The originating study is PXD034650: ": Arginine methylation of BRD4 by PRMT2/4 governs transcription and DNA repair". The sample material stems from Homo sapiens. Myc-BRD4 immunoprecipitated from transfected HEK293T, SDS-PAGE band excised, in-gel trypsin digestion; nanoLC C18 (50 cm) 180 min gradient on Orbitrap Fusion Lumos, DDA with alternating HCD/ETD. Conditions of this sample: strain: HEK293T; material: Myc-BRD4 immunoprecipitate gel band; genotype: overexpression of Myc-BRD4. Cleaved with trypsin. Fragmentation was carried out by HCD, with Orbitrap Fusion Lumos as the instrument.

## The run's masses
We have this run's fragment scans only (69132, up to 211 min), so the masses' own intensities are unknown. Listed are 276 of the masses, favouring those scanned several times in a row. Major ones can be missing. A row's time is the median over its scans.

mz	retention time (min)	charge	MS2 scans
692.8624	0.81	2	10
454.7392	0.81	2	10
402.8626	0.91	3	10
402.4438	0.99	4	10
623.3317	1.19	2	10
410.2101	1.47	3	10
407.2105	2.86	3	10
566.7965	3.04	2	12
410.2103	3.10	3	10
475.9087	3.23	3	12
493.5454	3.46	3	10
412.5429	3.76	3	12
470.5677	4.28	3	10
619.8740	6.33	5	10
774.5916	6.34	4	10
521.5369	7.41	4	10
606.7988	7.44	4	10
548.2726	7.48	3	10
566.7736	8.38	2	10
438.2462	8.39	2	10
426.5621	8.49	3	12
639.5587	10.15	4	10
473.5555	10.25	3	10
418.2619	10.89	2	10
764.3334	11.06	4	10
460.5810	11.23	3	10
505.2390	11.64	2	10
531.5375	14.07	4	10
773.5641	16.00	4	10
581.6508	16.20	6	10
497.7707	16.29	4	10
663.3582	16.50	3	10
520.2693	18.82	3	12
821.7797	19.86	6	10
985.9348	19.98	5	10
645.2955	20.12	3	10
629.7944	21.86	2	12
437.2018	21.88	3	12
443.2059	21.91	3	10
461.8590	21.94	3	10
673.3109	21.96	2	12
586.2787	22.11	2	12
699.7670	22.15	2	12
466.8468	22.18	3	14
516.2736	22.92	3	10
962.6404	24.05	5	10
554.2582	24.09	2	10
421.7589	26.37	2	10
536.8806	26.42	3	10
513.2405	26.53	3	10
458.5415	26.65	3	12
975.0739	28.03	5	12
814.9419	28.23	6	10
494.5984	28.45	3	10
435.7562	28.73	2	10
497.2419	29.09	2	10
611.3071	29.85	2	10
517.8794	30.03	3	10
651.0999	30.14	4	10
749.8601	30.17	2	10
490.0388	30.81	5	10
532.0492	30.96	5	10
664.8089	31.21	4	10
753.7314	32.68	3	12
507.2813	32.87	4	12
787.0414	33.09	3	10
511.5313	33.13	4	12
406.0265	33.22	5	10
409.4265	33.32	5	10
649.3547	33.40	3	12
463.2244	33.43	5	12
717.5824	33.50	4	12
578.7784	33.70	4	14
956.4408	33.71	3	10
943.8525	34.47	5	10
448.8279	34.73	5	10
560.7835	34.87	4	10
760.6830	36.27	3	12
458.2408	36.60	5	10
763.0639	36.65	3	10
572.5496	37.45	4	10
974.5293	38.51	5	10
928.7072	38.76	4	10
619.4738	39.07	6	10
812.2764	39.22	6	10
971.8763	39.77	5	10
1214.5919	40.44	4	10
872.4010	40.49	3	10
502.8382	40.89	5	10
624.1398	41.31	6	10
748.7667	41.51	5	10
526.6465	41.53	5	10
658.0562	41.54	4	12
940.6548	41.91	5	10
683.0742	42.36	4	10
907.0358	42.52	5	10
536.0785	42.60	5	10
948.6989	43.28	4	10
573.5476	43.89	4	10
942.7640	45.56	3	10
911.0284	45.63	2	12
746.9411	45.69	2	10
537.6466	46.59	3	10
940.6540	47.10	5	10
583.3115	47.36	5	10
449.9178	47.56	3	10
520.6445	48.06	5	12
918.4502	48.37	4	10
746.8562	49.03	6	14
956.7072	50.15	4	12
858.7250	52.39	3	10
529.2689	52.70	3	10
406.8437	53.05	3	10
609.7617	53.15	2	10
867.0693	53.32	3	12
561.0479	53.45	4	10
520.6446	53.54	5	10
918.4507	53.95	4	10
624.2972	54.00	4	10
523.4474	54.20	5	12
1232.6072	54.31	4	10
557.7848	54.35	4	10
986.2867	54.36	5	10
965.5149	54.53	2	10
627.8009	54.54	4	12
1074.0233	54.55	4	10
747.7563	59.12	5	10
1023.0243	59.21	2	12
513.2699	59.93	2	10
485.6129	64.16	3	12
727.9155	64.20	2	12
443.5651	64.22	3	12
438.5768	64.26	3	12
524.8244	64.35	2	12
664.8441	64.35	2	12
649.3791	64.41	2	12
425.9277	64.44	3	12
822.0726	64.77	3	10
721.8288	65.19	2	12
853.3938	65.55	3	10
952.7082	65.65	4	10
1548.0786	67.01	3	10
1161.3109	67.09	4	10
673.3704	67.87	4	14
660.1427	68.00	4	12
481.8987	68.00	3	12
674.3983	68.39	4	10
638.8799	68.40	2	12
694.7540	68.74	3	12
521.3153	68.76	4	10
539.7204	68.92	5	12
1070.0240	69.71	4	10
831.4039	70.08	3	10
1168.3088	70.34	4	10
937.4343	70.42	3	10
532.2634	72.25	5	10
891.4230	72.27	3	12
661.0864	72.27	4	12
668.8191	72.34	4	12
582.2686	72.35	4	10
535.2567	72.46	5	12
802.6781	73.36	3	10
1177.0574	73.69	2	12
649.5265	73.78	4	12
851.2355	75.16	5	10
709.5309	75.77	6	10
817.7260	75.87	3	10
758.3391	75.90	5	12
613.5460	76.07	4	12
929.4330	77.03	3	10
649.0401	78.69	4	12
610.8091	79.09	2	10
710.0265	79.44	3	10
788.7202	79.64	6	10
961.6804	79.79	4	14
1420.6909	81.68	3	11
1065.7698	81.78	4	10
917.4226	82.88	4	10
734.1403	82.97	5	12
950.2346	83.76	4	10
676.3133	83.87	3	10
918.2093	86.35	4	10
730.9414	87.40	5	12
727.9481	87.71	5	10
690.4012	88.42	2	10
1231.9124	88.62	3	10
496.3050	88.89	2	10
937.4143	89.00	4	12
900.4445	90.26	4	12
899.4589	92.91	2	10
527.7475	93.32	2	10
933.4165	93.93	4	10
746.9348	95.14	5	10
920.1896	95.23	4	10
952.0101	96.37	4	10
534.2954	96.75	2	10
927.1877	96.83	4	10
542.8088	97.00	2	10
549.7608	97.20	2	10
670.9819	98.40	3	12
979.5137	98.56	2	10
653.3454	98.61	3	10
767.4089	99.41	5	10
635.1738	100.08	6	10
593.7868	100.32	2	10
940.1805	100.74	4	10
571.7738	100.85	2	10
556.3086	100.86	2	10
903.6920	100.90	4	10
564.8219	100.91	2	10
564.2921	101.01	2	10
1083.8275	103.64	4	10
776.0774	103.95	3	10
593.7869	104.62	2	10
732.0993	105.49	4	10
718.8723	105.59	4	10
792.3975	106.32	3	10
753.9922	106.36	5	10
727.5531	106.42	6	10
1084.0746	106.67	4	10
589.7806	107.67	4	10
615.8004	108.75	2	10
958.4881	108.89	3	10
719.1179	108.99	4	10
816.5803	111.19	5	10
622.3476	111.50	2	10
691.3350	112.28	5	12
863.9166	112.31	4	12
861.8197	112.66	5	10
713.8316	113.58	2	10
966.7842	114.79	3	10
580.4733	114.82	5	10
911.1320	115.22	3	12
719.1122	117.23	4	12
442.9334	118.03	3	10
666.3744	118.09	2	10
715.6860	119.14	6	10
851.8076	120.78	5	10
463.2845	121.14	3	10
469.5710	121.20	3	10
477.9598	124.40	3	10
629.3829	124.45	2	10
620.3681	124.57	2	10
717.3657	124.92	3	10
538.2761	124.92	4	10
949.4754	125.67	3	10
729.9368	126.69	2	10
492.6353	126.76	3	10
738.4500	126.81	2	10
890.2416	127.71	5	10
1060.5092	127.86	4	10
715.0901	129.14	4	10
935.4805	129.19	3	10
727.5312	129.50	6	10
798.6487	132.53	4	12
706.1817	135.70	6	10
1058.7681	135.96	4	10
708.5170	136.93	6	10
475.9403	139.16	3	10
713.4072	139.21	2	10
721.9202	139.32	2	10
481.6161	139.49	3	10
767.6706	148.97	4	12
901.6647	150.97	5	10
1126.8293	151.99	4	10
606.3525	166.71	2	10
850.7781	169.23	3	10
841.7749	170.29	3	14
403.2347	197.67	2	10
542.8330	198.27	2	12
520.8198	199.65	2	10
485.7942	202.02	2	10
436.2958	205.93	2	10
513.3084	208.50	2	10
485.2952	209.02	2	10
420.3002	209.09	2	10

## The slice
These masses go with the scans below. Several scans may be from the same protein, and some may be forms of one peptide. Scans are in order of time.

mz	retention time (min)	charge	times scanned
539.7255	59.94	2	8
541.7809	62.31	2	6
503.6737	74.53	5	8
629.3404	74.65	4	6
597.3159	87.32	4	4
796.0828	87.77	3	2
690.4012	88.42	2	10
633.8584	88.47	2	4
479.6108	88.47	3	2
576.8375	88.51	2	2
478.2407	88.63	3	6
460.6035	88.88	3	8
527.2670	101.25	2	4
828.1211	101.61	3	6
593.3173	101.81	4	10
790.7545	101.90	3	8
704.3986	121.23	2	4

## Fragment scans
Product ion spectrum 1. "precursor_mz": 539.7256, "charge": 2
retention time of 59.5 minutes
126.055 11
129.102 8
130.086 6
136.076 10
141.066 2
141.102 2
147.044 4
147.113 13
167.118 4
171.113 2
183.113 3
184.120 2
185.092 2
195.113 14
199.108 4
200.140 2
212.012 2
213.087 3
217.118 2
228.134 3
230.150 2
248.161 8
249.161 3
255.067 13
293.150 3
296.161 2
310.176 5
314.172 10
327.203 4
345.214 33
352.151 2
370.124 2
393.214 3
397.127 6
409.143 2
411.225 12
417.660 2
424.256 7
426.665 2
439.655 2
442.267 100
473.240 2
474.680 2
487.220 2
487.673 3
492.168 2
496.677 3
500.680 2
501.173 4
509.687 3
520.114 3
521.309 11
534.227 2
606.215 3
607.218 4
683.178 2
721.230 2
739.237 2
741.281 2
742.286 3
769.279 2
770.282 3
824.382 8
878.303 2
Ion assignments: 147.113 y1 +K; 310.176 y2 +Y; 473.240 y3 +Y; 228.134 b2 +LN; 606.215 b5 +LPD[Cation:Fe]; 769.279 b6 +Y; 129.102 y1-H2O; 130.086 y1-NH3; 293.150 y2-NH3; 200.140 a2; 741.281 a6; 136.076 immonium Y
Top candidate: LNLPDYYK with an iron(III) ion in place of three protons (+52.911 Da) (unlocalised) - 40%
Protein: Bromodomain-containing protein 4 (BRD4, O60885), if the peptide is right

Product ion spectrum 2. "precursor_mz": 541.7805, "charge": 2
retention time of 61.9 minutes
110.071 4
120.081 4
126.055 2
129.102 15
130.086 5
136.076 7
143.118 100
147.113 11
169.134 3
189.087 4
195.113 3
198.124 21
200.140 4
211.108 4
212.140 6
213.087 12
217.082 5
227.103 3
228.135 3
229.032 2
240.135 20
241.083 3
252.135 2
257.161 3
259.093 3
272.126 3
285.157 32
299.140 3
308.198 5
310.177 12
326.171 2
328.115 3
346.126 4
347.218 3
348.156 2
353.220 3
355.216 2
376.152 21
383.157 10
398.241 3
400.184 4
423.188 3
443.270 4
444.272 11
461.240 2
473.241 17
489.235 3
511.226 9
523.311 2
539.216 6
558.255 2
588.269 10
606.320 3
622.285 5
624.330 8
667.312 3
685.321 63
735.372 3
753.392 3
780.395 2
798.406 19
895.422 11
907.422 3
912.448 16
Ion assignments: 147.113 y1 +K; 310.177 y2 +Y; 473.241 y3 +Y; 588.269 y4 +D; 685.321 y5 +P; 798.406 y6 +L; 912.448 y7 +N; 285.157 b2 +[Carbamidomethyl]-LN; 398.241 b3 +L; 129.102 y1-H2O; 130.086 y1-NH3; 667.312 y5-H2O; 780.395 y6-H2O; 895.422 y7-NH3; 143.118 a1; 257.161 a2; 200.140 internal NL-CO; 213.087 internal PD; 228.135 internal NL; 326.171 internal LPD; 376.152 internal PDY; 489.235 internal LPDY; 539.216 internal PDYY; 136.076 immonium Y
Top candidate: [Carbamidomethyl]-LNLPDYYK - 85%
Protein: Bromodomain-containing protein 4 (BRD4, O60885)

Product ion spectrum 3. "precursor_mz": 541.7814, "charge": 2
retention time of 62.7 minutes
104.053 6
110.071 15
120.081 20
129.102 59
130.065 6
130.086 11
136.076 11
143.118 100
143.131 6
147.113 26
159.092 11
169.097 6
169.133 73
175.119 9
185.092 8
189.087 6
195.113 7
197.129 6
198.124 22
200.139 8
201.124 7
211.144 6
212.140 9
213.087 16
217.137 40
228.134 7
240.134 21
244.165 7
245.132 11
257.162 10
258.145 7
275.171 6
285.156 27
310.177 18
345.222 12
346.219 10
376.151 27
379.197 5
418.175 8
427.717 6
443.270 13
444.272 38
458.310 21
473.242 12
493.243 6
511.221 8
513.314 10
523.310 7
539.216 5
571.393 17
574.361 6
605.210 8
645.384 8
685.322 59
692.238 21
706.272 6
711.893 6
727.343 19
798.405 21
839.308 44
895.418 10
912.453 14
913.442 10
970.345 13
Same precursor as scan 2. Shared peaks include that scan's b2, y1, y2, y3, y5, y6 and y7.
Ion assignments: 147.113 y1 +K; 310.177 y2 +Y; 473.242 y3 +Y; 685.322 y5 +PD; 798.405 y6 +L; 912.453 y7 +N; 285.156 b2 +[Carbamidomethyl]-LN; 129.102 y1-H2O; 130.086 y1-NH3; 895.418 y7-NH3; 143.118 a1; 257.162 a2; 376.151 internal PDY; 539.216 internal PDYY; 136.076 immonium Y
Top candidate: [Carbamidomethyl]-LNLPDYYK - 90%
Protein: Bromodomain-containing protein 4 (BRD4, O60885)

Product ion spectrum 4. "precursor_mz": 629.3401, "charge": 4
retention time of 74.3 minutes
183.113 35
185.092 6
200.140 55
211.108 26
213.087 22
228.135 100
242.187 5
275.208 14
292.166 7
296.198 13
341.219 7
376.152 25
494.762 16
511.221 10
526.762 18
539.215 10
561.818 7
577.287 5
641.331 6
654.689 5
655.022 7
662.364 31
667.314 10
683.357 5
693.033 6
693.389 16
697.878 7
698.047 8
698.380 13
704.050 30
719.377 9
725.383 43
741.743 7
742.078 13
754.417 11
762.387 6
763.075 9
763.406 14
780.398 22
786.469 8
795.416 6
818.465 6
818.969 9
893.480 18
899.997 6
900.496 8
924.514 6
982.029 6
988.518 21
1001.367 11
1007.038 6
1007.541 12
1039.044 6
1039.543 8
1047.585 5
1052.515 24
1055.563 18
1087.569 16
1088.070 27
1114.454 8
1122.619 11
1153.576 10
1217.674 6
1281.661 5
Ion assignments: 275.208 y2 +KK; 1052.515 y9; 526.762 y9(2+); 577.287 y10(2+) +T; 1281.661 y11 +K; 641.331 y11(2+); 697.878 y12(2+) +I; 754.417 y13(2+) +I; 818.465 y14(2+) +K; 899.997 y15(2+) +Y; 654.689 y16(3+) +Y; 1039.044 y17(2+) +D; 693.033 y17(3+); 1087.569 y18(2+) +P; 725.383 y18(3+); 763.075 y19(3+) +L; 228.135 b2 +LN; 341.219 b3 +L; 988.518 y9-CH4SO; 494.762 y9-CH4SO(2+); 786.469 y14-CH4SO(2+); 1007.038 y17-CH4SO(2+); 1055.563 y18-CH4SO(2+); 211.108 b2-NH3; 200.140 a2; 185.092 internal PD-CO; 213.087 internal PD; 242.187 internal KI; 292.166 internal YK; 376.152 internal PDY; 539.215 internal PDYY; 667.314 internal PDYYK; 780.398 internal PDYYKI; 655.022 y16(3+)+i; 763.406 y19(3+)+i; 818.969 y14(2+)+i; 900.496 y15(2+)+i; 1007.541 y17-CH4SO(2+)+i; 1039.543 y17(2+)+i; 1088.070 y18(2+)+i
Top candidate: LNLPDYYKIIKTPM[Oxidation]DM[Oxidation]GTIKK - 99%
Protein: Bromodomain-containing protein 4 (BRD4, O60885)

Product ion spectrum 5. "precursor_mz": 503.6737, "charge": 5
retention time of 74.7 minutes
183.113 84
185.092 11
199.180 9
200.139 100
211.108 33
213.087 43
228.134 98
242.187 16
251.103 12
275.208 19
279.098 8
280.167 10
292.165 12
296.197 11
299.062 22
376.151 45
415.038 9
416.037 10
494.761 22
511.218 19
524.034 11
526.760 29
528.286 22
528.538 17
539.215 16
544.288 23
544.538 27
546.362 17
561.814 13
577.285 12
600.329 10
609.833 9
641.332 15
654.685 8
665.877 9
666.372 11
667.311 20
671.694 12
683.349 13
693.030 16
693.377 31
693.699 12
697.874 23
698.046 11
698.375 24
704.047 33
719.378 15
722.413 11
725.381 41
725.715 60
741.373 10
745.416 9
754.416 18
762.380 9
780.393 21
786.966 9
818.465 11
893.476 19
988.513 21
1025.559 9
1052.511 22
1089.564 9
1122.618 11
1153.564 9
The same neutral mass as scan 4, in a different charge state and at about the same time. Shared peaks include that scan's y10(2+), y11(2+), y12(2+), y13(2+), y14(2+), y16(3+), y17(3+) and y18(3+).
Ion assignments: 275.208 y2 +KK; 546.362 y5 +GTI; 1052.511 y9; 526.760 y9(2+); 1153.564 y10 +T; 577.285 y10(2+); 641.332 y11(2+) +K; 697.874 y12(2+) +I; 754.416 y13(2+) +I; 818.465 y14(2+) +K; 600.329 y15(3+) +Y; 654.685 y16(3+) +Y; 693.030 y17(3+) +D; 725.381 y18(3+) +P; 228.134 b2 +LN; 988.513 y9-CH4SO; 494.761 y9-CH4SO(2+); 1089.564 y10-CH4SO; 665.877 y12-CH4SO(2+); 722.413 y13-CH4SO(2+); 745.416 y13-H2O(2+); 211.108 b2-NH3; 200.139 a2; 376.151 internal PDY; 539.215 internal PDYY; 667.311 internal PDYYK; 780.393 internal PDYYKI; 698.375 y12(2+)+i; 725.715 y18(3+)+i
Top candidate: LNLPDYYKIIKTPM[Oxidation]DM[Oxidation]GTIKK - 99%
Protein: Bromodomain-containing protein 4 (BRD4, O60885)

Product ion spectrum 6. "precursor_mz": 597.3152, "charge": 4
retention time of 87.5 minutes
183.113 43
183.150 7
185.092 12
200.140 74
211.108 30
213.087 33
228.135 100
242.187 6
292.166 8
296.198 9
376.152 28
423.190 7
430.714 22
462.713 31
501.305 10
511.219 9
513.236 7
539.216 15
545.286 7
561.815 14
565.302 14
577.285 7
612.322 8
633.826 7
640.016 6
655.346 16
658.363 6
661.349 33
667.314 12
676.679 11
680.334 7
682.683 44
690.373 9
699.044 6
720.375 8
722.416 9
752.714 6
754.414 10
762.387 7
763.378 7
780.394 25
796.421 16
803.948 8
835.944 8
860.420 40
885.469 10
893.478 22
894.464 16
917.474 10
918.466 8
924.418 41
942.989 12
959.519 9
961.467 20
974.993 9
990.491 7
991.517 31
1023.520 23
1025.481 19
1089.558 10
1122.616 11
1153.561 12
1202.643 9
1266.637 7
Relative to scan 4, this peptide measures about 128.10 Da lighter. Shared peaks include that scan's b2. Moved by the same mass, divided by the ion's charge: that scan's y9 to 924.418 (y8 here), y9(2+) to 462.713 (y8(2+) here), y10(2+) to 513.236 (y9(2+) here), y11 to 1153.561 (y10 here), y11(2+) to 577.285 (y10(2+) here).
Ion assignments: 565.302 y5; 680.334 y6 +D; 924.418 y8 +PM[Oxidation]; 462.713 y8(2+); 513.236 y9(2+) +T; 1153.561 y10 +K; 577.285 y10(2+); 1266.637 y11 +I; 633.826 y11(2+); 690.373 y12(2+) +I; 754.414 y13(2+) +K; 835.944 y14(2+) +Y; 917.474 y15(2+) +Y; 974.993 y16(2+) +D; 1023.520 y17(2+) +P; 682.683 y17(3+); 720.375 y18(3+) +L; 228.135 b2 +LN; 242.187 y2-H2O; 501.305 y5-CH4SO; 860.420 y8-CH4SO; 430.714 y8-CH4SO(2+); 961.467 y9-CH4SO; 1089.558 y10-CH4SO; 545.286 y10-CH4SO(2+); 1202.643 y11-CH4SO; 722.416 y13-CH4SO(2+); 803.948 y14-CH4SO(2+); 942.989 y16-CH4SO(2+); 991.517 y17-CH4SO(2+); 211.108 b2-NH3; 990.491 b8-NH3; 200.140 a2; 185.092 internal PD-CO; 213.087 internal PD; 292.166 internal YK; 376.152 internal PDY; 539.216 internal PDYY; 667.314 internal PDYYK; 780.394 internal PDYYKI
Top candidate: LNLPDYYKIIKTPM[Oxidation]DM[Oxidation]GTIK - 99%
Protein: Bromodomain-containing protein 4 (BRD4, O60885)

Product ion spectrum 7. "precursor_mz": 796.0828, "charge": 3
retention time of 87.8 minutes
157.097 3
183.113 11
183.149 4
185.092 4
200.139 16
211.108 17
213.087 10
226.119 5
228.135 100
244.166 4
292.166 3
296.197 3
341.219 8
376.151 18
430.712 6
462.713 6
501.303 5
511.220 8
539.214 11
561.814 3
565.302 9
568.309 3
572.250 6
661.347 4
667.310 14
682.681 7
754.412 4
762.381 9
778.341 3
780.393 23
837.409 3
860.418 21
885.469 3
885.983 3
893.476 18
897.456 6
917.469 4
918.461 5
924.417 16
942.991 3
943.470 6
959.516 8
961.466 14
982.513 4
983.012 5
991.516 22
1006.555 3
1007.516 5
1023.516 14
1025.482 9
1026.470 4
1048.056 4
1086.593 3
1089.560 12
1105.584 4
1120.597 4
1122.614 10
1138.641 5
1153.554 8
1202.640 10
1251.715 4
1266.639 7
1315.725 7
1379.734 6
The same neutral mass as scan 6, in a different charge state and at about the same time. Shared peaks include that scan's y8, y8(2+), y10, y11, y13(2+), y15(2+), y17(2+) and y17(3+).
Ion assignments: 565.302 y5; 924.417 y8 +PM[Oxidation]D; 462.713 y8(2+); 1153.554 y10 +KT; 1266.639 y11 +I; 1379.734 y12 +I; 754.412 y13(2+) +K; 917.469 y15(2+) +YY; 1023.516 y17(2+) +PD; 682.681 y17(3+); 228.135 b2 +LN; 341.219 b3 +L; 1007.516 b8; 1120.597 b9 +I; 501.303 y5-CH4SO; 860.418 y8-CH4SO; 430.712 y8-CH4SO(2+); 961.466 y9-CH4SO; 1089.560 y10-CH4SO; 1202.640 y11-CH4SO; 1315.725 y12-CH4SO; 991.516 y17-CH4SO(2+); 211.108 b2-NH3; 200.139 a2; 376.151 internal PDY; 539.214 internal PDYY; 568.309 internal YYKI; 667.310 internal PDYYK; 780.393 internal PDYYKI
Top candidate: LNLPDYYKIIKTPM[Oxidation]DM[Oxidation]GTIK - 99%
Protein: Bromodomain-containing protein 4 (BRD4, O60885)

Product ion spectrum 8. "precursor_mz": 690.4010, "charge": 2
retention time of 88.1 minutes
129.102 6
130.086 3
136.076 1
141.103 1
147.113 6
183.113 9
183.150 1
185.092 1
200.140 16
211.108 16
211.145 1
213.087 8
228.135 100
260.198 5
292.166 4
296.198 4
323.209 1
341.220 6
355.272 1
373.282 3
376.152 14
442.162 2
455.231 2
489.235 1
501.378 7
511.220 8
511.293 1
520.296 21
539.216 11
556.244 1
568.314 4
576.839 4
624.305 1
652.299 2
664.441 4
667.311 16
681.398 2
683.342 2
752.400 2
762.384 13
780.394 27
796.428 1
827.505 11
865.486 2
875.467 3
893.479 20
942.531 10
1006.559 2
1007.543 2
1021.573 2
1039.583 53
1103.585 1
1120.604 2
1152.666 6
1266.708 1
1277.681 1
Against scan 7, the neutral mass is about 1006.44 Da lighter. Recurring here: that scan's b2, b3 and b9. Moved by the same mass, divided by the ion's charge: scan 7's y10 to 147.113 (y1 here), y11 to 260.198 (y2 here), y17(2+) to 520.296 (y8(2+) here).
Ion assignments: 147.113 y1 +K; 260.198 y2 +I; 373.282 y3 +I; 501.378 y4 +K; 664.441 y5 +Y; 827.505 y6 +Y; 942.531 y7 +D; 1039.583 y8 +P; 520.296 y8(2+); 1152.666 y9 +L; 576.839 y9(2+); 1266.708 y10 +N; 228.135 b2 +LN; 341.220 b3 +L; 1120.604 b9; 129.102 y1-H2O; 130.086 y1-NH3; 355.272 y3-H2O; 1021.573 y8-H2O; 511.293 y8-H2O(2+); 211.108 b2-NH3; 323.209 b3-H2O; 1103.585 b9-NH3; 200.140 a2; 681.398 precursor-H2O(2+); 183.150 internal LP-CO; 185.092 internal PD-CO; 211.145 internal LP; 213.087 internal PD; 292.166 internal YK; 376.152 internal PDY; 442.162 internal DYY; 455.231 internal YYK; 489.235 internal LPDY; 539.216 internal PDYY; 568.314 internal YYKI; 667.311 internal PDYYK; 780.394 internal PDYYKI; 136.076 immonium Y
Top candidate: LNLPDYYKIIK - 99%
Protein: Bromodomain-containing protein 4 (BRD4, O60885)

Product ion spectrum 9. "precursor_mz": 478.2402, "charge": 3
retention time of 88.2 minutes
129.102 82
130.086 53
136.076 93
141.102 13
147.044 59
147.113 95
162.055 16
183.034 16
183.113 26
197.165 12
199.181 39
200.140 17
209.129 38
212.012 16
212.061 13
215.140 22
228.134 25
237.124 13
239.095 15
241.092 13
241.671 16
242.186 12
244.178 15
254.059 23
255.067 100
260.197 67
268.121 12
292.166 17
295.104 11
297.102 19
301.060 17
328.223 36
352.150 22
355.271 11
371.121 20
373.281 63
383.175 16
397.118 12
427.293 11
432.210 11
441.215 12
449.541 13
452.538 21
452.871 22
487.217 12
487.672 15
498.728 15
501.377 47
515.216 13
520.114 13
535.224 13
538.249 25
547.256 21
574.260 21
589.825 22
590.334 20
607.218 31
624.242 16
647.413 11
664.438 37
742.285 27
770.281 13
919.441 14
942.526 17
Compared with scan 8, the neutral mass is about 52.91 Da heavier. The peaks in common include that scan's b2, y1, y2, y3, y4 and y5.
Ion assignments: 147.113 y1 +K; 260.197 y2 +I; 373.281 y3 +I; 501.377 y4 +K; 664.438 y5 +Y; 228.134 b2 +LN; 129.102 y1-H2O; 130.086 y1-NH3; 242.186 y2-H2O; 355.271 y3-H2O; 647.413 y5-NH3; 200.140 a2; 136.076 immonium Y
Top candidate: LNLPDYYKIIK with an iron(III) ion in place of three protons (+52.911 Da) (unlocalised) - 90%
Protein: Bromodomain-containing protein 4 (BRD4, O60885)

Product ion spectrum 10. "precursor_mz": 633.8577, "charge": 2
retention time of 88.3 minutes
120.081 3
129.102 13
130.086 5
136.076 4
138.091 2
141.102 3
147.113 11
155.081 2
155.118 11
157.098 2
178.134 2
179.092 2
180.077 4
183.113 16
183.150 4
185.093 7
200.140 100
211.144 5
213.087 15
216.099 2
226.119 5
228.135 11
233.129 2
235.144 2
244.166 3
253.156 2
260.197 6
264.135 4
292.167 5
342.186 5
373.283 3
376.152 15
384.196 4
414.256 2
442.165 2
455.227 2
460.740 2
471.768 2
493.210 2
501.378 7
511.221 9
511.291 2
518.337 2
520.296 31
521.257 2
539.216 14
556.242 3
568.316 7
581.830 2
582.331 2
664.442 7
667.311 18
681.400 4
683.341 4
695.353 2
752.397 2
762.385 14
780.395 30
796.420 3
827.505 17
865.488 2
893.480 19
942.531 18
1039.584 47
Compared with scan 8, the neutral mass is about 113.09 Da lighter. Recurring here: that scan's y2, y3, y4, y5, y6, y7, y8 and y8(2+). Shifted by that mass: scan 8's b3 to 228.135 (b2 here).
Ion assignments: 147.113 y1 +K; 260.197 y2 +I; 373.283 y3 +I; 501.378 y4 +K; 664.442 y5 +Y; 827.505 y6 +Y; 414.256 y6(2+); 942.531 y7 +D; 471.768 y7(2+); 1039.584 y8 +P; 520.296 y8(2+); 228.135 b2 +NL; 129.102 y1-H2O; 130.086 y1-NH3; 511.291 y8-H2O(2+); 200.140 a2; 183.150 internal LP-CO; 185.093 internal PD-CO; 211.144 internal LP; 213.087 internal PD; 292.167 internal YK; 376.152 internal PDY; 442.165 internal DYY; 455.227 internal YYK; 518.337 internal YKII; 539.216 internal PDYY; 568.316 internal YYKI; 667.311 internal PDYYK; 780.395 internal PDYYKI; 136.076 immonium Y
Top candidate: NLPDYYKIIK - 99%
Protein: Bromodomain-containing protein 4 (BRD4, O60885)

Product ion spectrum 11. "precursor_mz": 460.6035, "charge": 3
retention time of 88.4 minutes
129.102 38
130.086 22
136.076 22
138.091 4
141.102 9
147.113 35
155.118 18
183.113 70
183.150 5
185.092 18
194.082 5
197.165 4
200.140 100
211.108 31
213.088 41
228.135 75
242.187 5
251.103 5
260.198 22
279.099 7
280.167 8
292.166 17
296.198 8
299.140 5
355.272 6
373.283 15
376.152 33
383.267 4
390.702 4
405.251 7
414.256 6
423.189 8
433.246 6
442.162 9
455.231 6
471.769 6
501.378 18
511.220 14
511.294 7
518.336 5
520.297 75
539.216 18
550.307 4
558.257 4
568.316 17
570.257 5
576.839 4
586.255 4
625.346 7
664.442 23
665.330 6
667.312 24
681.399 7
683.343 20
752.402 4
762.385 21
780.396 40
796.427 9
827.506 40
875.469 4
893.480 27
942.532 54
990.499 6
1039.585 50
Same neutral mass as scan 8, in a different charge state and at about the same time. The peaks in common include scan 8's y3, y4, y5, y6, y7, y8, y8(2+) and y9(2+).
Ion assignments: 147.113 y1 +K; 260.198 y2 +I; 373.283 y3 +I; 501.378 y4 +K; 664.442 y5 +Y; 827.506 y6 +Y; 414.256 y6(2+); 942.532 y7 +D; 471.769 y7(2+); 1039.585 y8 +P; 520.297 y8(2+); 576.839 y9(2+) +L; 228.135 b2 +LN; 129.102 y1-H2O; 130.086 y1-NH3; 242.187 y2-H2O; 355.272 y3-H2O; 511.294 y8-H2O(2+); 625.346 y10-NH3(2+); 211.108 b2-NH3; 990.499 b8-NH3; 200.140 a2; 185.092 internal PD-CO; 213.088 internal PD; 251.103 internal DY-CO; 279.099 internal DY; 292.166 internal YK; 376.152 internal PDY; 405.251 internal YKI; 442.162 internal DYY; 455.231 internal YYK; 518.336 internal YKII; 539.216 internal PDYY; 568.316 internal YYKI; 570.257 internal DYYK; 667.312 internal PDYYK; 780.396 internal PDYYKI; 136.076 immonium Y
Top candidate: LNLPDYYKIIK - 99%
Protein: Bromodomain-containing protein 4 (BRD4, O60885)

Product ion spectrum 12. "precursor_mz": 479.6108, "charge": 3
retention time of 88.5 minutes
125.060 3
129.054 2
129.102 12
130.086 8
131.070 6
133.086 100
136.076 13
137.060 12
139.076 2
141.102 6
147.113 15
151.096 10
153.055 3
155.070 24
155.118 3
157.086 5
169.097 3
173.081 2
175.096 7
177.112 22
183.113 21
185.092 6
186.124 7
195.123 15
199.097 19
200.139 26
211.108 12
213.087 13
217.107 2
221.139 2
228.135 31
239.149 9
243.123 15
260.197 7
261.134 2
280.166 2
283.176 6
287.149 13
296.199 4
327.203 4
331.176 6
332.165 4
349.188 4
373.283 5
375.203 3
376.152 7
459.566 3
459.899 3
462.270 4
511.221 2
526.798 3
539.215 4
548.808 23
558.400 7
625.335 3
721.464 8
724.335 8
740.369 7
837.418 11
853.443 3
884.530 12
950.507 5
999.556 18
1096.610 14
Against scan 11, the neutral mass is about 57.02 Da heavier. Shared peaks include that scan's b2, y1, y2 and y3. Shifted by that mass: that scan's y4 to 558.400, y5 to 721.464, y6 to 884.530, y7 to 999.556, y8 to 1096.610.
Ion assignments: 147.113 y1 +K; 260.197 y2 +I; 373.283 y3 +I; 558.400 y4 +K[Carbamidomethyl]; 721.464 y5 +Y; 884.530 y6 +Y; 999.556 y7 +D; 1096.610 y8 +P; 548.808 y8(2+); 228.135 b2 +LN; 129.102 y1-H2O; 130.086 y1-NH3; 211.108 b2-NH3; 200.139 a2; 376.152 internal PDY; 462.270 internal YK[Carbamidomethyl]I; 539.215 internal PDYY; 625.335 internal YYK[Carbamidomethyl]I; 724.335 internal PDYYK[Carbamidomethyl]; 837.418 internal PDYYK[Carbamidomethyl]I; 136.076 immonium Y
Top candidate: LNLPDYYK[Carbamidomethyl]IIK - 90%
Protein: Bromodomain-containing protein 4 (BRD4, O60885)

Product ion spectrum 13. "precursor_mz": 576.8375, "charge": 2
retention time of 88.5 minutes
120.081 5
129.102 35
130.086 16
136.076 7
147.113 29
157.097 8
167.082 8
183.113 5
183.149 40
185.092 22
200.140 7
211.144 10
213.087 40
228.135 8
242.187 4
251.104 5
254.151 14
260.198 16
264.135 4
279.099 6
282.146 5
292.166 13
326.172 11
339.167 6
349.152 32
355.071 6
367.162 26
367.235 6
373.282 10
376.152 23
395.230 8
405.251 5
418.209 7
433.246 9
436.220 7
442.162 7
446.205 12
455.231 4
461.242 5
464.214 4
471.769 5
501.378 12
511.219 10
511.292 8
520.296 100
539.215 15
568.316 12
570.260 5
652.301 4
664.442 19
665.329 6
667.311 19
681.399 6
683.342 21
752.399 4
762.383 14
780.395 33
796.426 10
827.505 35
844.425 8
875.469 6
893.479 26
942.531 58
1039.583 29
Compared with scan 10, this peptide measures about 114.04 Da lighter. Shared peaks include that scan's y3, y4, y5, y6, y7, y7(2+), y8 and y8(2+).
Ion assignments: 147.113 y1 +K; 260.198 y2 +I; 373.282 y3 +I; 501.378 y4 +K; 664.442 y5 +Y; 827.505 y6 +Y; 942.531 y7 +D; 471.769 y7(2+); 1039.583 y8 +P; 520.296 y8(2+); 211.144 b2 +LP; 326.172 b3 +D; 652.301 b5 +YY; 780.395 b6 +K; 893.479 b7 +I; 129.102 y1-H2O; 130.086 y1-NH3; 242.187 y2-H2O; 511.292 y8-H2O(2+); 762.383 b6-H2O; 875.469 b7-H2O; 183.149 a2; 752.399 a6; 185.092 internal PD-CO; 213.087 internal PD; 251.104 internal DY-CO; 279.099 internal DY; 292.166 internal YK; 376.152 internal PDY; 405.251 internal YKI; 442.162 internal DYY; 455.231 internal YYK; 539.215 internal PDYY; 568.316 internal YYKI; 570.260 internal DYYK; 667.311 internal PDYYK; 136.076 immonium Y
Top candidate: LPDYYKIIK - 99%
Protein: Bromodomain-containing protein 4 (BRD4, O60885)

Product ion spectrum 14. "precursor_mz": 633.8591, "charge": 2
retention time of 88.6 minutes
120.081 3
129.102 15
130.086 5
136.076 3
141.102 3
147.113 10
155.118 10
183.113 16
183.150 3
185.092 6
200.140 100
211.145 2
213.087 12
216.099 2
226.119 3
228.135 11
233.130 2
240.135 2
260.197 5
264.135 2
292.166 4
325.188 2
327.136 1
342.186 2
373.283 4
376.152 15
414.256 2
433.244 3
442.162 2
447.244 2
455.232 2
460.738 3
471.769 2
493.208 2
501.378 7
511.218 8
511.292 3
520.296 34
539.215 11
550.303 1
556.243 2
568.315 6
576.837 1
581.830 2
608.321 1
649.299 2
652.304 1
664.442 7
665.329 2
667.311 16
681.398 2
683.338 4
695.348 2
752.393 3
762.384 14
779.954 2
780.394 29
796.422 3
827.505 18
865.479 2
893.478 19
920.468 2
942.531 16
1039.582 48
The same precursor as scan 10 and at about the same time. Shared peaks include scan 10's y4, y5, y6, y6(2+), y7, y7(2+), y8 and y8(2+).
Ion assignments: 147.113 y1 +K; 260.197 y2 +I; 373.283 y3 +I; 501.378 y4 +K; 664.442 y5 +Y; 827.505 y6 +Y; 414.256 y6(2+); 942.531 y7 +D; 471.769 y7(2+); 1039.582 y8 +P; 520.296 y8(2+); 576.837 y9(2+) +L; 228.135 b2 +NL; 325.188 b3 +P; 129.102 y1-H2O; 130.086 y1-NH3; 511.292 y8-H2O(2+); 200.140 a2; 183.150 internal LP-CO; 185.092 internal PD-CO; 211.145 internal LP; 213.087 internal PD; 292.166 internal YK; 327.136 internal YY; 376.152 internal PDY; 442.162 internal DYY; 455.232 internal YYK; 539.215 internal PDYY; 568.315 internal YYKI; 667.311 internal PDYYK; 780.394 internal PDYYKI; 136.076 immonium Y
Top candidate: NLPDYYKIIK - 99%
Protein: Bromodomain-containing protein 4 (BRD4, O60885)

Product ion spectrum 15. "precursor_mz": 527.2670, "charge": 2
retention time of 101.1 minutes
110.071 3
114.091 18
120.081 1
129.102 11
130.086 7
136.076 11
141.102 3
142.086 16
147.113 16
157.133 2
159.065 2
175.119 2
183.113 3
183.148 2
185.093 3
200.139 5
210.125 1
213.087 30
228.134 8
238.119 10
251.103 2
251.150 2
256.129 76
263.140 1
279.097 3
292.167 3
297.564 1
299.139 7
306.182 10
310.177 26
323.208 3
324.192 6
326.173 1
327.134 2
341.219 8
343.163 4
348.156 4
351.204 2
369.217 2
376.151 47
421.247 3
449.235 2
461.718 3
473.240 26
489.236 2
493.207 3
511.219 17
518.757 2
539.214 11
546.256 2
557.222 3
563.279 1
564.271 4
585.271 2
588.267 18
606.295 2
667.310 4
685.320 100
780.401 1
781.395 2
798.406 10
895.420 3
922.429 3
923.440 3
Relative to scan 2, the neutral mass is about 29.03 Da lighter. Shared peaks include that scan's y1, y2, y3, y4, y5 and y6. Moved by the same mass: that scan's b2 to 256.129, b3 to 369.217.
Ion assignments: 147.113 y1 +K; 310.177 y2 +Y; 473.240 y3 +Y; 588.267 y4 +D; 685.320 y5 +P; 343.163 y5(2+); 798.406 y6 +L; 142.086 b1 +[Formyl]-L; 256.129 b2 +N; 369.217 b3 +L; 129.102 y1-H2O; 130.086 y1-NH3; 292.167 y2-H2O; 667.310 y5-H2O; 780.401 y6-H2O; 895.420 y7-NH3; 238.119 b2-H2O; 351.204 b3-H2O; 449.235 b4-NH3; 563.279 b5-H2O; 564.271 b5-NH3; 114.091 a1; 228.134 a2; 341.219 a3; 518.757 precursor-NH3(2+); 185.093 internal PD-CO; 213.087 internal PD; 251.103 internal DY-CO; 279.097 internal DY; 299.139 internal YY-CO; 326.173 internal LPD; 327.134 internal YY; 376.151 internal PDY; 489.236 internal LPDY; 539.214 internal PDYY; 136.076 immonium Y
Top candidate: [Formyl]-LNLPDYYK - 85%
Protein: Bromodomain-containing protein 4 (BRD4, O60885)

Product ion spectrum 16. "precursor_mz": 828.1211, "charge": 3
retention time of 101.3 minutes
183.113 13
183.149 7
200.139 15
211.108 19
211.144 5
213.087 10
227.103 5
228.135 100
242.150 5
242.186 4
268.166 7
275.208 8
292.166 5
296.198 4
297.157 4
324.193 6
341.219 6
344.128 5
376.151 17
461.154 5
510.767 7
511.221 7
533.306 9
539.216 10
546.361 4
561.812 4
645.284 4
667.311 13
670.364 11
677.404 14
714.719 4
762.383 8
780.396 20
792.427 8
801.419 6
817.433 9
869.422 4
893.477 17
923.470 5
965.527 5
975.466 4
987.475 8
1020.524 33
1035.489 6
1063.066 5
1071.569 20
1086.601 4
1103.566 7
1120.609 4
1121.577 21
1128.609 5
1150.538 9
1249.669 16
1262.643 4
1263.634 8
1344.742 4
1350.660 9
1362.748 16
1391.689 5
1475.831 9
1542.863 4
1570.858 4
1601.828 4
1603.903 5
Relative to scan 4, the neutral mass is about 31.99 Da lighter. Shared peaks include scan 4's b2, b3 and y2. Moved by the same mass, divided by the ion's charge: that scan's y9 to 1020.524, y9(2+) to 510.767, y11 to 1249.669, y18(2+) to 1071.569, y18(3+) to 714.719.
Ion assignments: 275.208 y2 +KK; 546.361 y5 +GTI; 677.404 y6 +M; 792.427 y7 +D; 923.470 y8 +M; 1020.524 y9 +P; 510.767 y9(2+); 1121.577 y10 +T; 1249.669 y11 +K; 1362.748 y12 +I; 1475.831 y13 +I; 965.527 y16(2+) +YYK; 1071.569 y18(2+) +PD; 714.719 y18(3+); 228.135 b2 +LN; 341.219 b3 +L; 1120.609 b9; 1063.066 y18-NH3(2+); 211.108 b2-NH3; 324.193 b3-NH3; 1103.566 b9-NH3; 1344.742 b11-NH3; 1542.863 b13-NH3; 200.139 a2; 183.149 internal LP-CO; 211.144 internal LP; 213.087 internal PD; 242.186 internal KI; 292.166 internal YK; 344.128 internal PMD; 376.151 internal PDY; 539.216 internal PDYY; 667.311 internal PDYYK; 780.396 internal PDYYKI
Top candidate: LNLPDYYKIIKTPMDMGTIKK - 99%
Protein: Bromodomain-containing protein 4 (BRD4, O60885)
Probably mixed in: LNSVQSSERPLFLVHPIEGSTTVFHSLASR, charge 4, m/z 827.94; its peaks: 533.306 y5; 670.364 y6; 817.433 y7; 1262.643 y12; 1391.689 y13; 1570.858 b14; 1601.828 y15

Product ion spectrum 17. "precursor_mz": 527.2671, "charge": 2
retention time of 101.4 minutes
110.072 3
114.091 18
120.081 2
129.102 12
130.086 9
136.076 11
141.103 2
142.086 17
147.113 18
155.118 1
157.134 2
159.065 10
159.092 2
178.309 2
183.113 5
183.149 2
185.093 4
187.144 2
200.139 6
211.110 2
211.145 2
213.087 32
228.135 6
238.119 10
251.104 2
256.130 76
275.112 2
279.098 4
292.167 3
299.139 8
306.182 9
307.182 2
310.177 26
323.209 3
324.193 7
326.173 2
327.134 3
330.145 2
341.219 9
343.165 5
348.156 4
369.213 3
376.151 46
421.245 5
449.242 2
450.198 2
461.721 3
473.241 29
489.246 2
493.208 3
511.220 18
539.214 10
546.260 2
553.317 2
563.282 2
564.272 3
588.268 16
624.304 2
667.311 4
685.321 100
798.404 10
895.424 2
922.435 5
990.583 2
Same precursor as scan 15 and at about the same time. Recurring here: scan 15's b3, y1, y2, y3, y4, y5, y5(2+) and y6.
Ion assignments: 147.113 y1 +K; 310.177 y2 +Y; 473.241 y3 +Y; 588.268 y4 +D; 685.321 y5 +P; 343.165 y5(2+); 798.404 y6 +L; 142.086 b1 +[Formyl]-L; 256.130 b2 +N; 369.213 b3 +L; 129.102 y1-H2O; 130.086 y1-NH3; 292.167 y2-H2O; 667.311 y5-H2O; 895.424 y7-NH3; 238.119 b2-H2O; 449.242 b4-NH3; 563.282 b5-H2O; 564.272 b5-NH3; 114.091 a1; 228.135 a2; 341.219 a3; 183.149 internal LP-CO; 185.093 internal PD-CO; 211.145 internal LP; 213.087 internal PD; 251.104 internal DY-CO; 279.098 internal DY; 299.139 internal YY-CO; 326.173 internal LPD; 327.134 internal YY; 376.151 internal PDY; 539.214 internal PDYY; 136.076 immonium Y
Top candidate: [Formyl]-LNLPDYYK - 85%
Protein: Bromodomain-containing protein 4 (BRD4, O60885)

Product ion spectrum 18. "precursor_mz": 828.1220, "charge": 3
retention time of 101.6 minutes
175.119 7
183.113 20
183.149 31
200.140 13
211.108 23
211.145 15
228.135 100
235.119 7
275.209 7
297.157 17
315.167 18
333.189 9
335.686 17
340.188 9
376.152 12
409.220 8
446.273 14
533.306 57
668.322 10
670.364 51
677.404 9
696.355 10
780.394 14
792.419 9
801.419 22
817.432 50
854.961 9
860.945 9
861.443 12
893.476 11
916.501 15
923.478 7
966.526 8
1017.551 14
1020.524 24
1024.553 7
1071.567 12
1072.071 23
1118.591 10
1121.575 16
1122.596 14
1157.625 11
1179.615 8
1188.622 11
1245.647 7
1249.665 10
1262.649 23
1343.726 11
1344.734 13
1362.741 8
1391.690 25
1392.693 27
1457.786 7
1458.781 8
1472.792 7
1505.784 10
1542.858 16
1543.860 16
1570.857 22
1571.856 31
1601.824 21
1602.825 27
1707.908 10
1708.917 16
The same precursor as scan 16 and at about the same time. Shared peaks include that scan's y6, y7, y8, y9, y10, y11, y12 and y18(2+).
Ion assignments: 275.209 y2 +KK; 677.404 y6; 792.419 y7 +D; 923.478 y8 +M; 1020.524 y9 +P; 1121.575 y10 +T; 1249.665 y11 +K; 1362.741 y12 +I; 1071.567 y18(2+); 228.135 b2 +LN; 211.108 b2-NH3; 1542.858 b13-NH3; 200.140 a2; 376.152 internal PDY; 780.394 internal PDYYKI; 1072.071 y18(2+)+i; 1543.860 b13-NH3+i
Top candidate: LNLPDYYKIIKTPMDMGTIKK - 99%
Protein: Bromodomain-containing protein 4 (BRD4, O60885)
Probably mixed in: LNSVQSSERPLFLVHPIEGSTTVFHSLASR, charge 4, m/z 827.94; its peaks: 175.119 y1; 315.167 b3; 333.189 y3; 446.273 y4; 533.306 y5; 670.364 y6; 817.432 y7; 916.501 y8; 1017.551 y9; 1118.591 y10; 1262.649 y12; 1391.690 y13; 1570.857 b14; 1601.824 y15

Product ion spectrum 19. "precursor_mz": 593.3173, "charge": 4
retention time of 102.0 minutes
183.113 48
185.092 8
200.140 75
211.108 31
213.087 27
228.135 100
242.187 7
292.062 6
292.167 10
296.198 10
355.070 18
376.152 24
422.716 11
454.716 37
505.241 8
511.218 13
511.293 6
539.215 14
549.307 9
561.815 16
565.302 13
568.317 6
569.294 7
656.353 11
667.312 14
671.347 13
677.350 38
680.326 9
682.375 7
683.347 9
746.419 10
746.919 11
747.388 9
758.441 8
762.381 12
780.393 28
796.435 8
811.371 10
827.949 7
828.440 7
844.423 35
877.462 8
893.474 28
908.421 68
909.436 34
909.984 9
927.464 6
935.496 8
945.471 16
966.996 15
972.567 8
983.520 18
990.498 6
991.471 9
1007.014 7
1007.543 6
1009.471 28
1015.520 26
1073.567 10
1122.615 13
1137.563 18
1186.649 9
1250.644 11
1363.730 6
Compared with scan 7, this peptide measures about 15.99 Da lighter. Recurring here: that scan's b2 and y5. Shifted by that mass, divided by the ion's charge: that scan's y8 to 908.421, y8(2+) to 454.716, y10 to 1137.563, y11 to 1250.644, y12 to 1363.730.
Ion assignments: 565.302 y5; 680.326 y6 +D; 811.371 y7 +M; 908.421 y8 +P; 454.716 y8(2+); 1009.471 y9 +T; 505.241 y9(2+); 1137.563 y10 +K; 569.294 y10(2+); 1250.644 y11 +I; 1363.730 y12 +I; 682.375 y12(2+); 746.419 y13(2+) +K; 827.949 y14(2+) +Y; 966.996 y16(2+) +DY; 1015.520 y17(2+) +P; 677.350 y17(3+); 228.135 b2 +LN; 242.187 y2-H2O; 844.423 y8-CH4SO; 422.716 y8-CH4SO(2+); 945.471 y9-CH4SO; 991.471 y9-H2O; 1073.567 y10-CH4SO; 1186.649 y11-CH4SO; 983.520 y17-CH4SO(2+); 1007.014 y17-NH3(2+); 211.108 b2-NH3; 990.498 b8-NH3; 200.140 a2; 185.092 internal PD-CO; 213.087 internal PD; 292.167 internal YK; 376.152 internal PDY; 539.215 internal PDYY; 568.317 internal YYKI; 667.312 internal PDYYK; 780.393 internal PDYYKI; 746.919 y13(2+)+i
Top candidate: LNLPDYYKIIKTPMDM[Oxidation]GTIK - 95%
Protein: Bromodomain-containing protein 4 (BRD4, O60885)

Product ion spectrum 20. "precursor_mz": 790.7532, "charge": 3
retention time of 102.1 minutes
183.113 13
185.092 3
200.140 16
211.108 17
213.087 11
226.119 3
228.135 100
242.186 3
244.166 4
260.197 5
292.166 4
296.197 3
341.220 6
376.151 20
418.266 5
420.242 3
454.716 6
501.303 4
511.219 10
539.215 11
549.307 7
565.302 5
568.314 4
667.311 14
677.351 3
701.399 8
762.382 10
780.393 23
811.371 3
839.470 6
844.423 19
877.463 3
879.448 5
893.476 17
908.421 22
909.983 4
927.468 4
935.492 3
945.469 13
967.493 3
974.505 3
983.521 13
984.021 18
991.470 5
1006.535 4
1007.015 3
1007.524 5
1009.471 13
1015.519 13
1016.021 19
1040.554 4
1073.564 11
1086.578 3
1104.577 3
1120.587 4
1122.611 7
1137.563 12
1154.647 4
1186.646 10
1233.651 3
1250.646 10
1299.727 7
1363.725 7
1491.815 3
The same neutral mass as scan 19, at another charge and at about the same time. A modification may sit on another residue here, which would move the fragments between the two sites. Shared peaks include scan 19's y8, y8(2+), y9, y10, y11, y12, y17(2+) and y17(3+).
Ion assignments: 260.197 y2 +IK; 418.266 y4 +GT; 549.307 y5 +M; 811.371 y7 +M[Oxidation]D; 908.421 y8 +P; 454.716 y8(2+); 1009.471 y9 +T; 1137.563 y10 +K; 1250.646 y11 +I; 1363.725 y12 +I; 1491.815 y13 +K; 1015.519 y17(2+); 677.351 y17(3+); 228.135 b2 +LN; 341.220 b3 +L; 1007.524 b8; 242.186 y2-H2O; 844.423 y8-CH4SO; 945.469 y9-CH4SO; 991.470 y9-H2O; 1073.564 y10-CH4SO; 1186.646 y11-CH4SO; 1299.727 y12-CH4SO; 983.521 y17-CH4SO(2+); 1007.015 y17-NH3(2+); 211.108 b2-NH3; 200.140 a2; 185.092 internal PD-CO; 213.087 internal PD; 292.166 internal YK; 376.151 internal PDY; 539.215 internal PDYY; 568.314 internal YYKI; 667.311 internal PDYYK; 780.393 internal PDYYKI; 984.021 y17-CH4SO(2+)+i; 1016.021 y17(2+)+i
Top candidate: LNLPDYYKIIKTPM[Oxidation]DMGTIK - 55% / LNLPDYYKIIKTPMDM[Oxidation]GTIK - 40%
Positional isomers that this scan does not fully resolve.
Protein: Bromodomain-containing protein 4 (BRD4, O60885)

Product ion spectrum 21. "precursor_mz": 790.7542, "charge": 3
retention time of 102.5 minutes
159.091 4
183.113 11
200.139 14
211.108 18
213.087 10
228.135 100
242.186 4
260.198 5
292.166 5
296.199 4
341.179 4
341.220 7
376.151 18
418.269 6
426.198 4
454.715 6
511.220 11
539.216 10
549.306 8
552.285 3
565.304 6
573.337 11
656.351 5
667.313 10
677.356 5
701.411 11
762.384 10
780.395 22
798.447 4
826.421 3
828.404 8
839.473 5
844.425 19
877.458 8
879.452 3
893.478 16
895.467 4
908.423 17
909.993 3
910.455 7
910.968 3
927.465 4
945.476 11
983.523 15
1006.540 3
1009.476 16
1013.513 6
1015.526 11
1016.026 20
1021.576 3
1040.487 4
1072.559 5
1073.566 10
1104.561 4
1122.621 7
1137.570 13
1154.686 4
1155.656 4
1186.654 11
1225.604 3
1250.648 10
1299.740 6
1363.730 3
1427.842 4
The same neutral mass as scan 19, at another charge. A modification may sit on another residue here, which would move the fragments between the two sites. The peaks in common include that scan's b2, y8, y8(2+), y9, y10, y11, y12 and y17(2+).
Ion assignments: 260.198 y2 +IK; 418.269 y4 +GT; 549.306 y5 +M; 908.423 y8 +PM[Oxidation]D; 454.715 y8(2+); 1009.476 y9 +T; 1137.570 y10 +K; 1250.648 y11 +I; 1363.730 y12 +I; 1015.526 y17(2+); 228.135 b2 +LN; 341.220 b3 +L; 242.186 y2-H2O; 844.425 y8-CH4SO; 945.476 y9-CH4SO; 1073.566 y10-CH4SO; 1186.654 y11-CH4SO; 1299.740 y12-CH4SO; 1427.842 y13-CH4SO; 983.523 y17-CH4SO(2+); 211.108 b2-NH3; 552.285 b9-NH3(2+); 200.139 a2; 376.151 internal PDY; 539.216 internal PDYY; 667.313 internal PDYYK; 780.395 internal PDYYKI; 1016.026 y17(2+)+i
Top candidate: LNLPDYYKIIKTPM[Oxidation]DMGTIK - 50% / LNLPDYYKIIKTPMDM[Oxidation]GTIK - 50%
Positional isomers that this scan does not fully resolve.
Protein: Bromodomain-containing protein 4 (BRD4, O60885)

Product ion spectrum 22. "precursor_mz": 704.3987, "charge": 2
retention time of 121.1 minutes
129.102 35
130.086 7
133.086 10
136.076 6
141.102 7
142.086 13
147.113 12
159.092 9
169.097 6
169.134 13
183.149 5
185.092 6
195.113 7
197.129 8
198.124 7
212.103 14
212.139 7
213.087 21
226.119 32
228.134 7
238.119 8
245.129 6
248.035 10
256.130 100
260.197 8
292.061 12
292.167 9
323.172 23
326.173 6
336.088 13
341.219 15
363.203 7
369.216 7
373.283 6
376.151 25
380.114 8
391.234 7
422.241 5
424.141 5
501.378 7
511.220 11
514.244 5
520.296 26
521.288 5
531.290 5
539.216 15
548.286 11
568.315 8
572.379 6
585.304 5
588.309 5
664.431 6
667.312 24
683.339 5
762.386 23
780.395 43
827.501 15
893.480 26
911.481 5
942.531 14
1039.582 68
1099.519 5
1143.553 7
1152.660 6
Compared with scan 11, the neutral mass is about 27.99 Da heavier. Shared peaks include scan 11's y1, y2, y3, y4, y6, y7, y8 and y8(2+). Shifted by that mass: that scan's b2 to 256.130.
Ion assignments: 147.113 y1 +K; 260.197 y2 +I; 373.283 y3 +I; 501.378 y4 +K; 827.501 y6 +YY; 942.531 y7 +D; 1039.582 y8 +P; 520.296 y8(2+); 1152.660 y9 +L; 142.086 b1 +[Formyl]-L; 256.130 b2 +N; 369.216 b3 +L; 129.102 y1-H2O; 130.086 y1-NH3; 238.119 b2-H2O; 228.134 a2; 341.219 a3; 326.173 internal LPD; 376.151 internal PDY; 539.216 internal PDYY; 568.315 internal YYKI; 667.312 internal PDYYK; 780.395 internal PDYYKI; 136.076 immonium Y
Top candidate: [Formyl]-LNLPDYYKIIK - 85%
Protein: Bromodomain-containing protein 4 (BRD4, O60885)

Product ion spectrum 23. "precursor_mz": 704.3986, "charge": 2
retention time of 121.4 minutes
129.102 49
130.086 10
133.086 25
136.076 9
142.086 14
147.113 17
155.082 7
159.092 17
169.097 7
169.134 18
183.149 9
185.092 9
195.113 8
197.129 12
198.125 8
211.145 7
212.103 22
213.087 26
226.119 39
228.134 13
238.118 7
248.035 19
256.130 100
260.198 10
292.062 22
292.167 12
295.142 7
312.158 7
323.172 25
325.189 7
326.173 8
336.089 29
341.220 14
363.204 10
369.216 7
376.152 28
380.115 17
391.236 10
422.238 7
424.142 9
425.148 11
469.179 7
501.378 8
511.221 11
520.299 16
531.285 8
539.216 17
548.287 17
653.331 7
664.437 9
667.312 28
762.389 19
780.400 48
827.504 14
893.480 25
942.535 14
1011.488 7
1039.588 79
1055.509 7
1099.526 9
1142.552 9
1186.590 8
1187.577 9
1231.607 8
Same precursor as scan 22 and at about the same time. Shared peaks include that scan's b3, y1, y2, y4, y6, y7, y8 and y8(2+).
Ion assignments: 147.113 y1 +K; 260.198 y2 +I; 501.378 y4 +KI; 664.437 y5 +Y; 827.504 y6 +Y; 942.535 y7 +D; 1039.588 y8 +P; 520.299 y8(2+); 142.086 b1 +[Formyl]-L; 256.130 b2 +N; 369.216 b3 +L; 129.102 y1-H2O; 130.086 y1-NH3; 238.118 b2-H2O; 228.134 a2; 341.220 a3; 325.189 internal NLP; 326.173 internal LPD; 376.152 internal PDY; 539.216 internal PDYY; 667.312 internal PDYYK; 136.076 immonium Y
Top candidate: [Formyl]-LNLPDYYKIIK - 80%
Protein: Bromodomain-containing protein 4 (BRD4, O60885), if the peptide is right

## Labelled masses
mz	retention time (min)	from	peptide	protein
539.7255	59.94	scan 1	LNLPDYYK and an iron(III) ion in place of three protons (+52.911 Da), position not fixed by the fragments (only a guess)	BRD4, if the peptide is right
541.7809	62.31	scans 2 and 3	[Carbamidomethyl]-LNLPDYYK	BRD4
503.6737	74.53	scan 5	LNLPDYYKIIKTPM[Oxidation]DM[Oxidation]GTIKK	BRD4
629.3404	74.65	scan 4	LNLPDYYKIIKTPM[Oxidation]DM[Oxidation]GTIKK	BRD4
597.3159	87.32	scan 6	LNLPDYYKIIKTPM[Oxidation]DM[Oxidation]GTIK	BRD4
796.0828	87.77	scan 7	LNLPDYYKIIKTPM[Oxidation]DM[Oxidation]GTIK	BRD4
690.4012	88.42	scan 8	LNLPDYYKIIK	BRD4
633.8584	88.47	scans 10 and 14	NLPDYYKIIK	BRD4
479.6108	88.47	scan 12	LNLPDYYK[Carbamidomethyl]IIK	BRD4
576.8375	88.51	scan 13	LPDYYKIIK	BRD4
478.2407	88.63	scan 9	LNLPDYYKIIK plus an iron(III) ion in place of three protons (+52.911 Da), site not determined	BRD4
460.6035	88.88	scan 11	LNLPDYYKIIK	BRD4
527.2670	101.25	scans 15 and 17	[Formyl]-LNLPDYYK	BRD4
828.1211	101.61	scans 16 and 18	LNLPDYYKIIKTPMDMGTIKK	BRD4
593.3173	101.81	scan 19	LNLPDYYKIIKTPMDM[Oxidation]GTIK	BRD4
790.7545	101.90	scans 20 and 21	LNLPDYYKIIKTPM[Oxidation]DMGTIK (site uncertain)	BRD4
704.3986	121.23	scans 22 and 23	[Formyl]-LNLPDYYKIIK	BRD4

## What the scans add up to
- Scans 2, 3, 4, 5, 6, 7, 8, 9, 10, 11, 12, 13, 14, 15, 16, 17, 18, 19, 20, 21 and 22: 6 peptides of Bromodomain-containing protein 4 (BRD4, O60885). These scans cover residues 92-112 of its 1362 residues. Scans 1 and 23 may belong here too.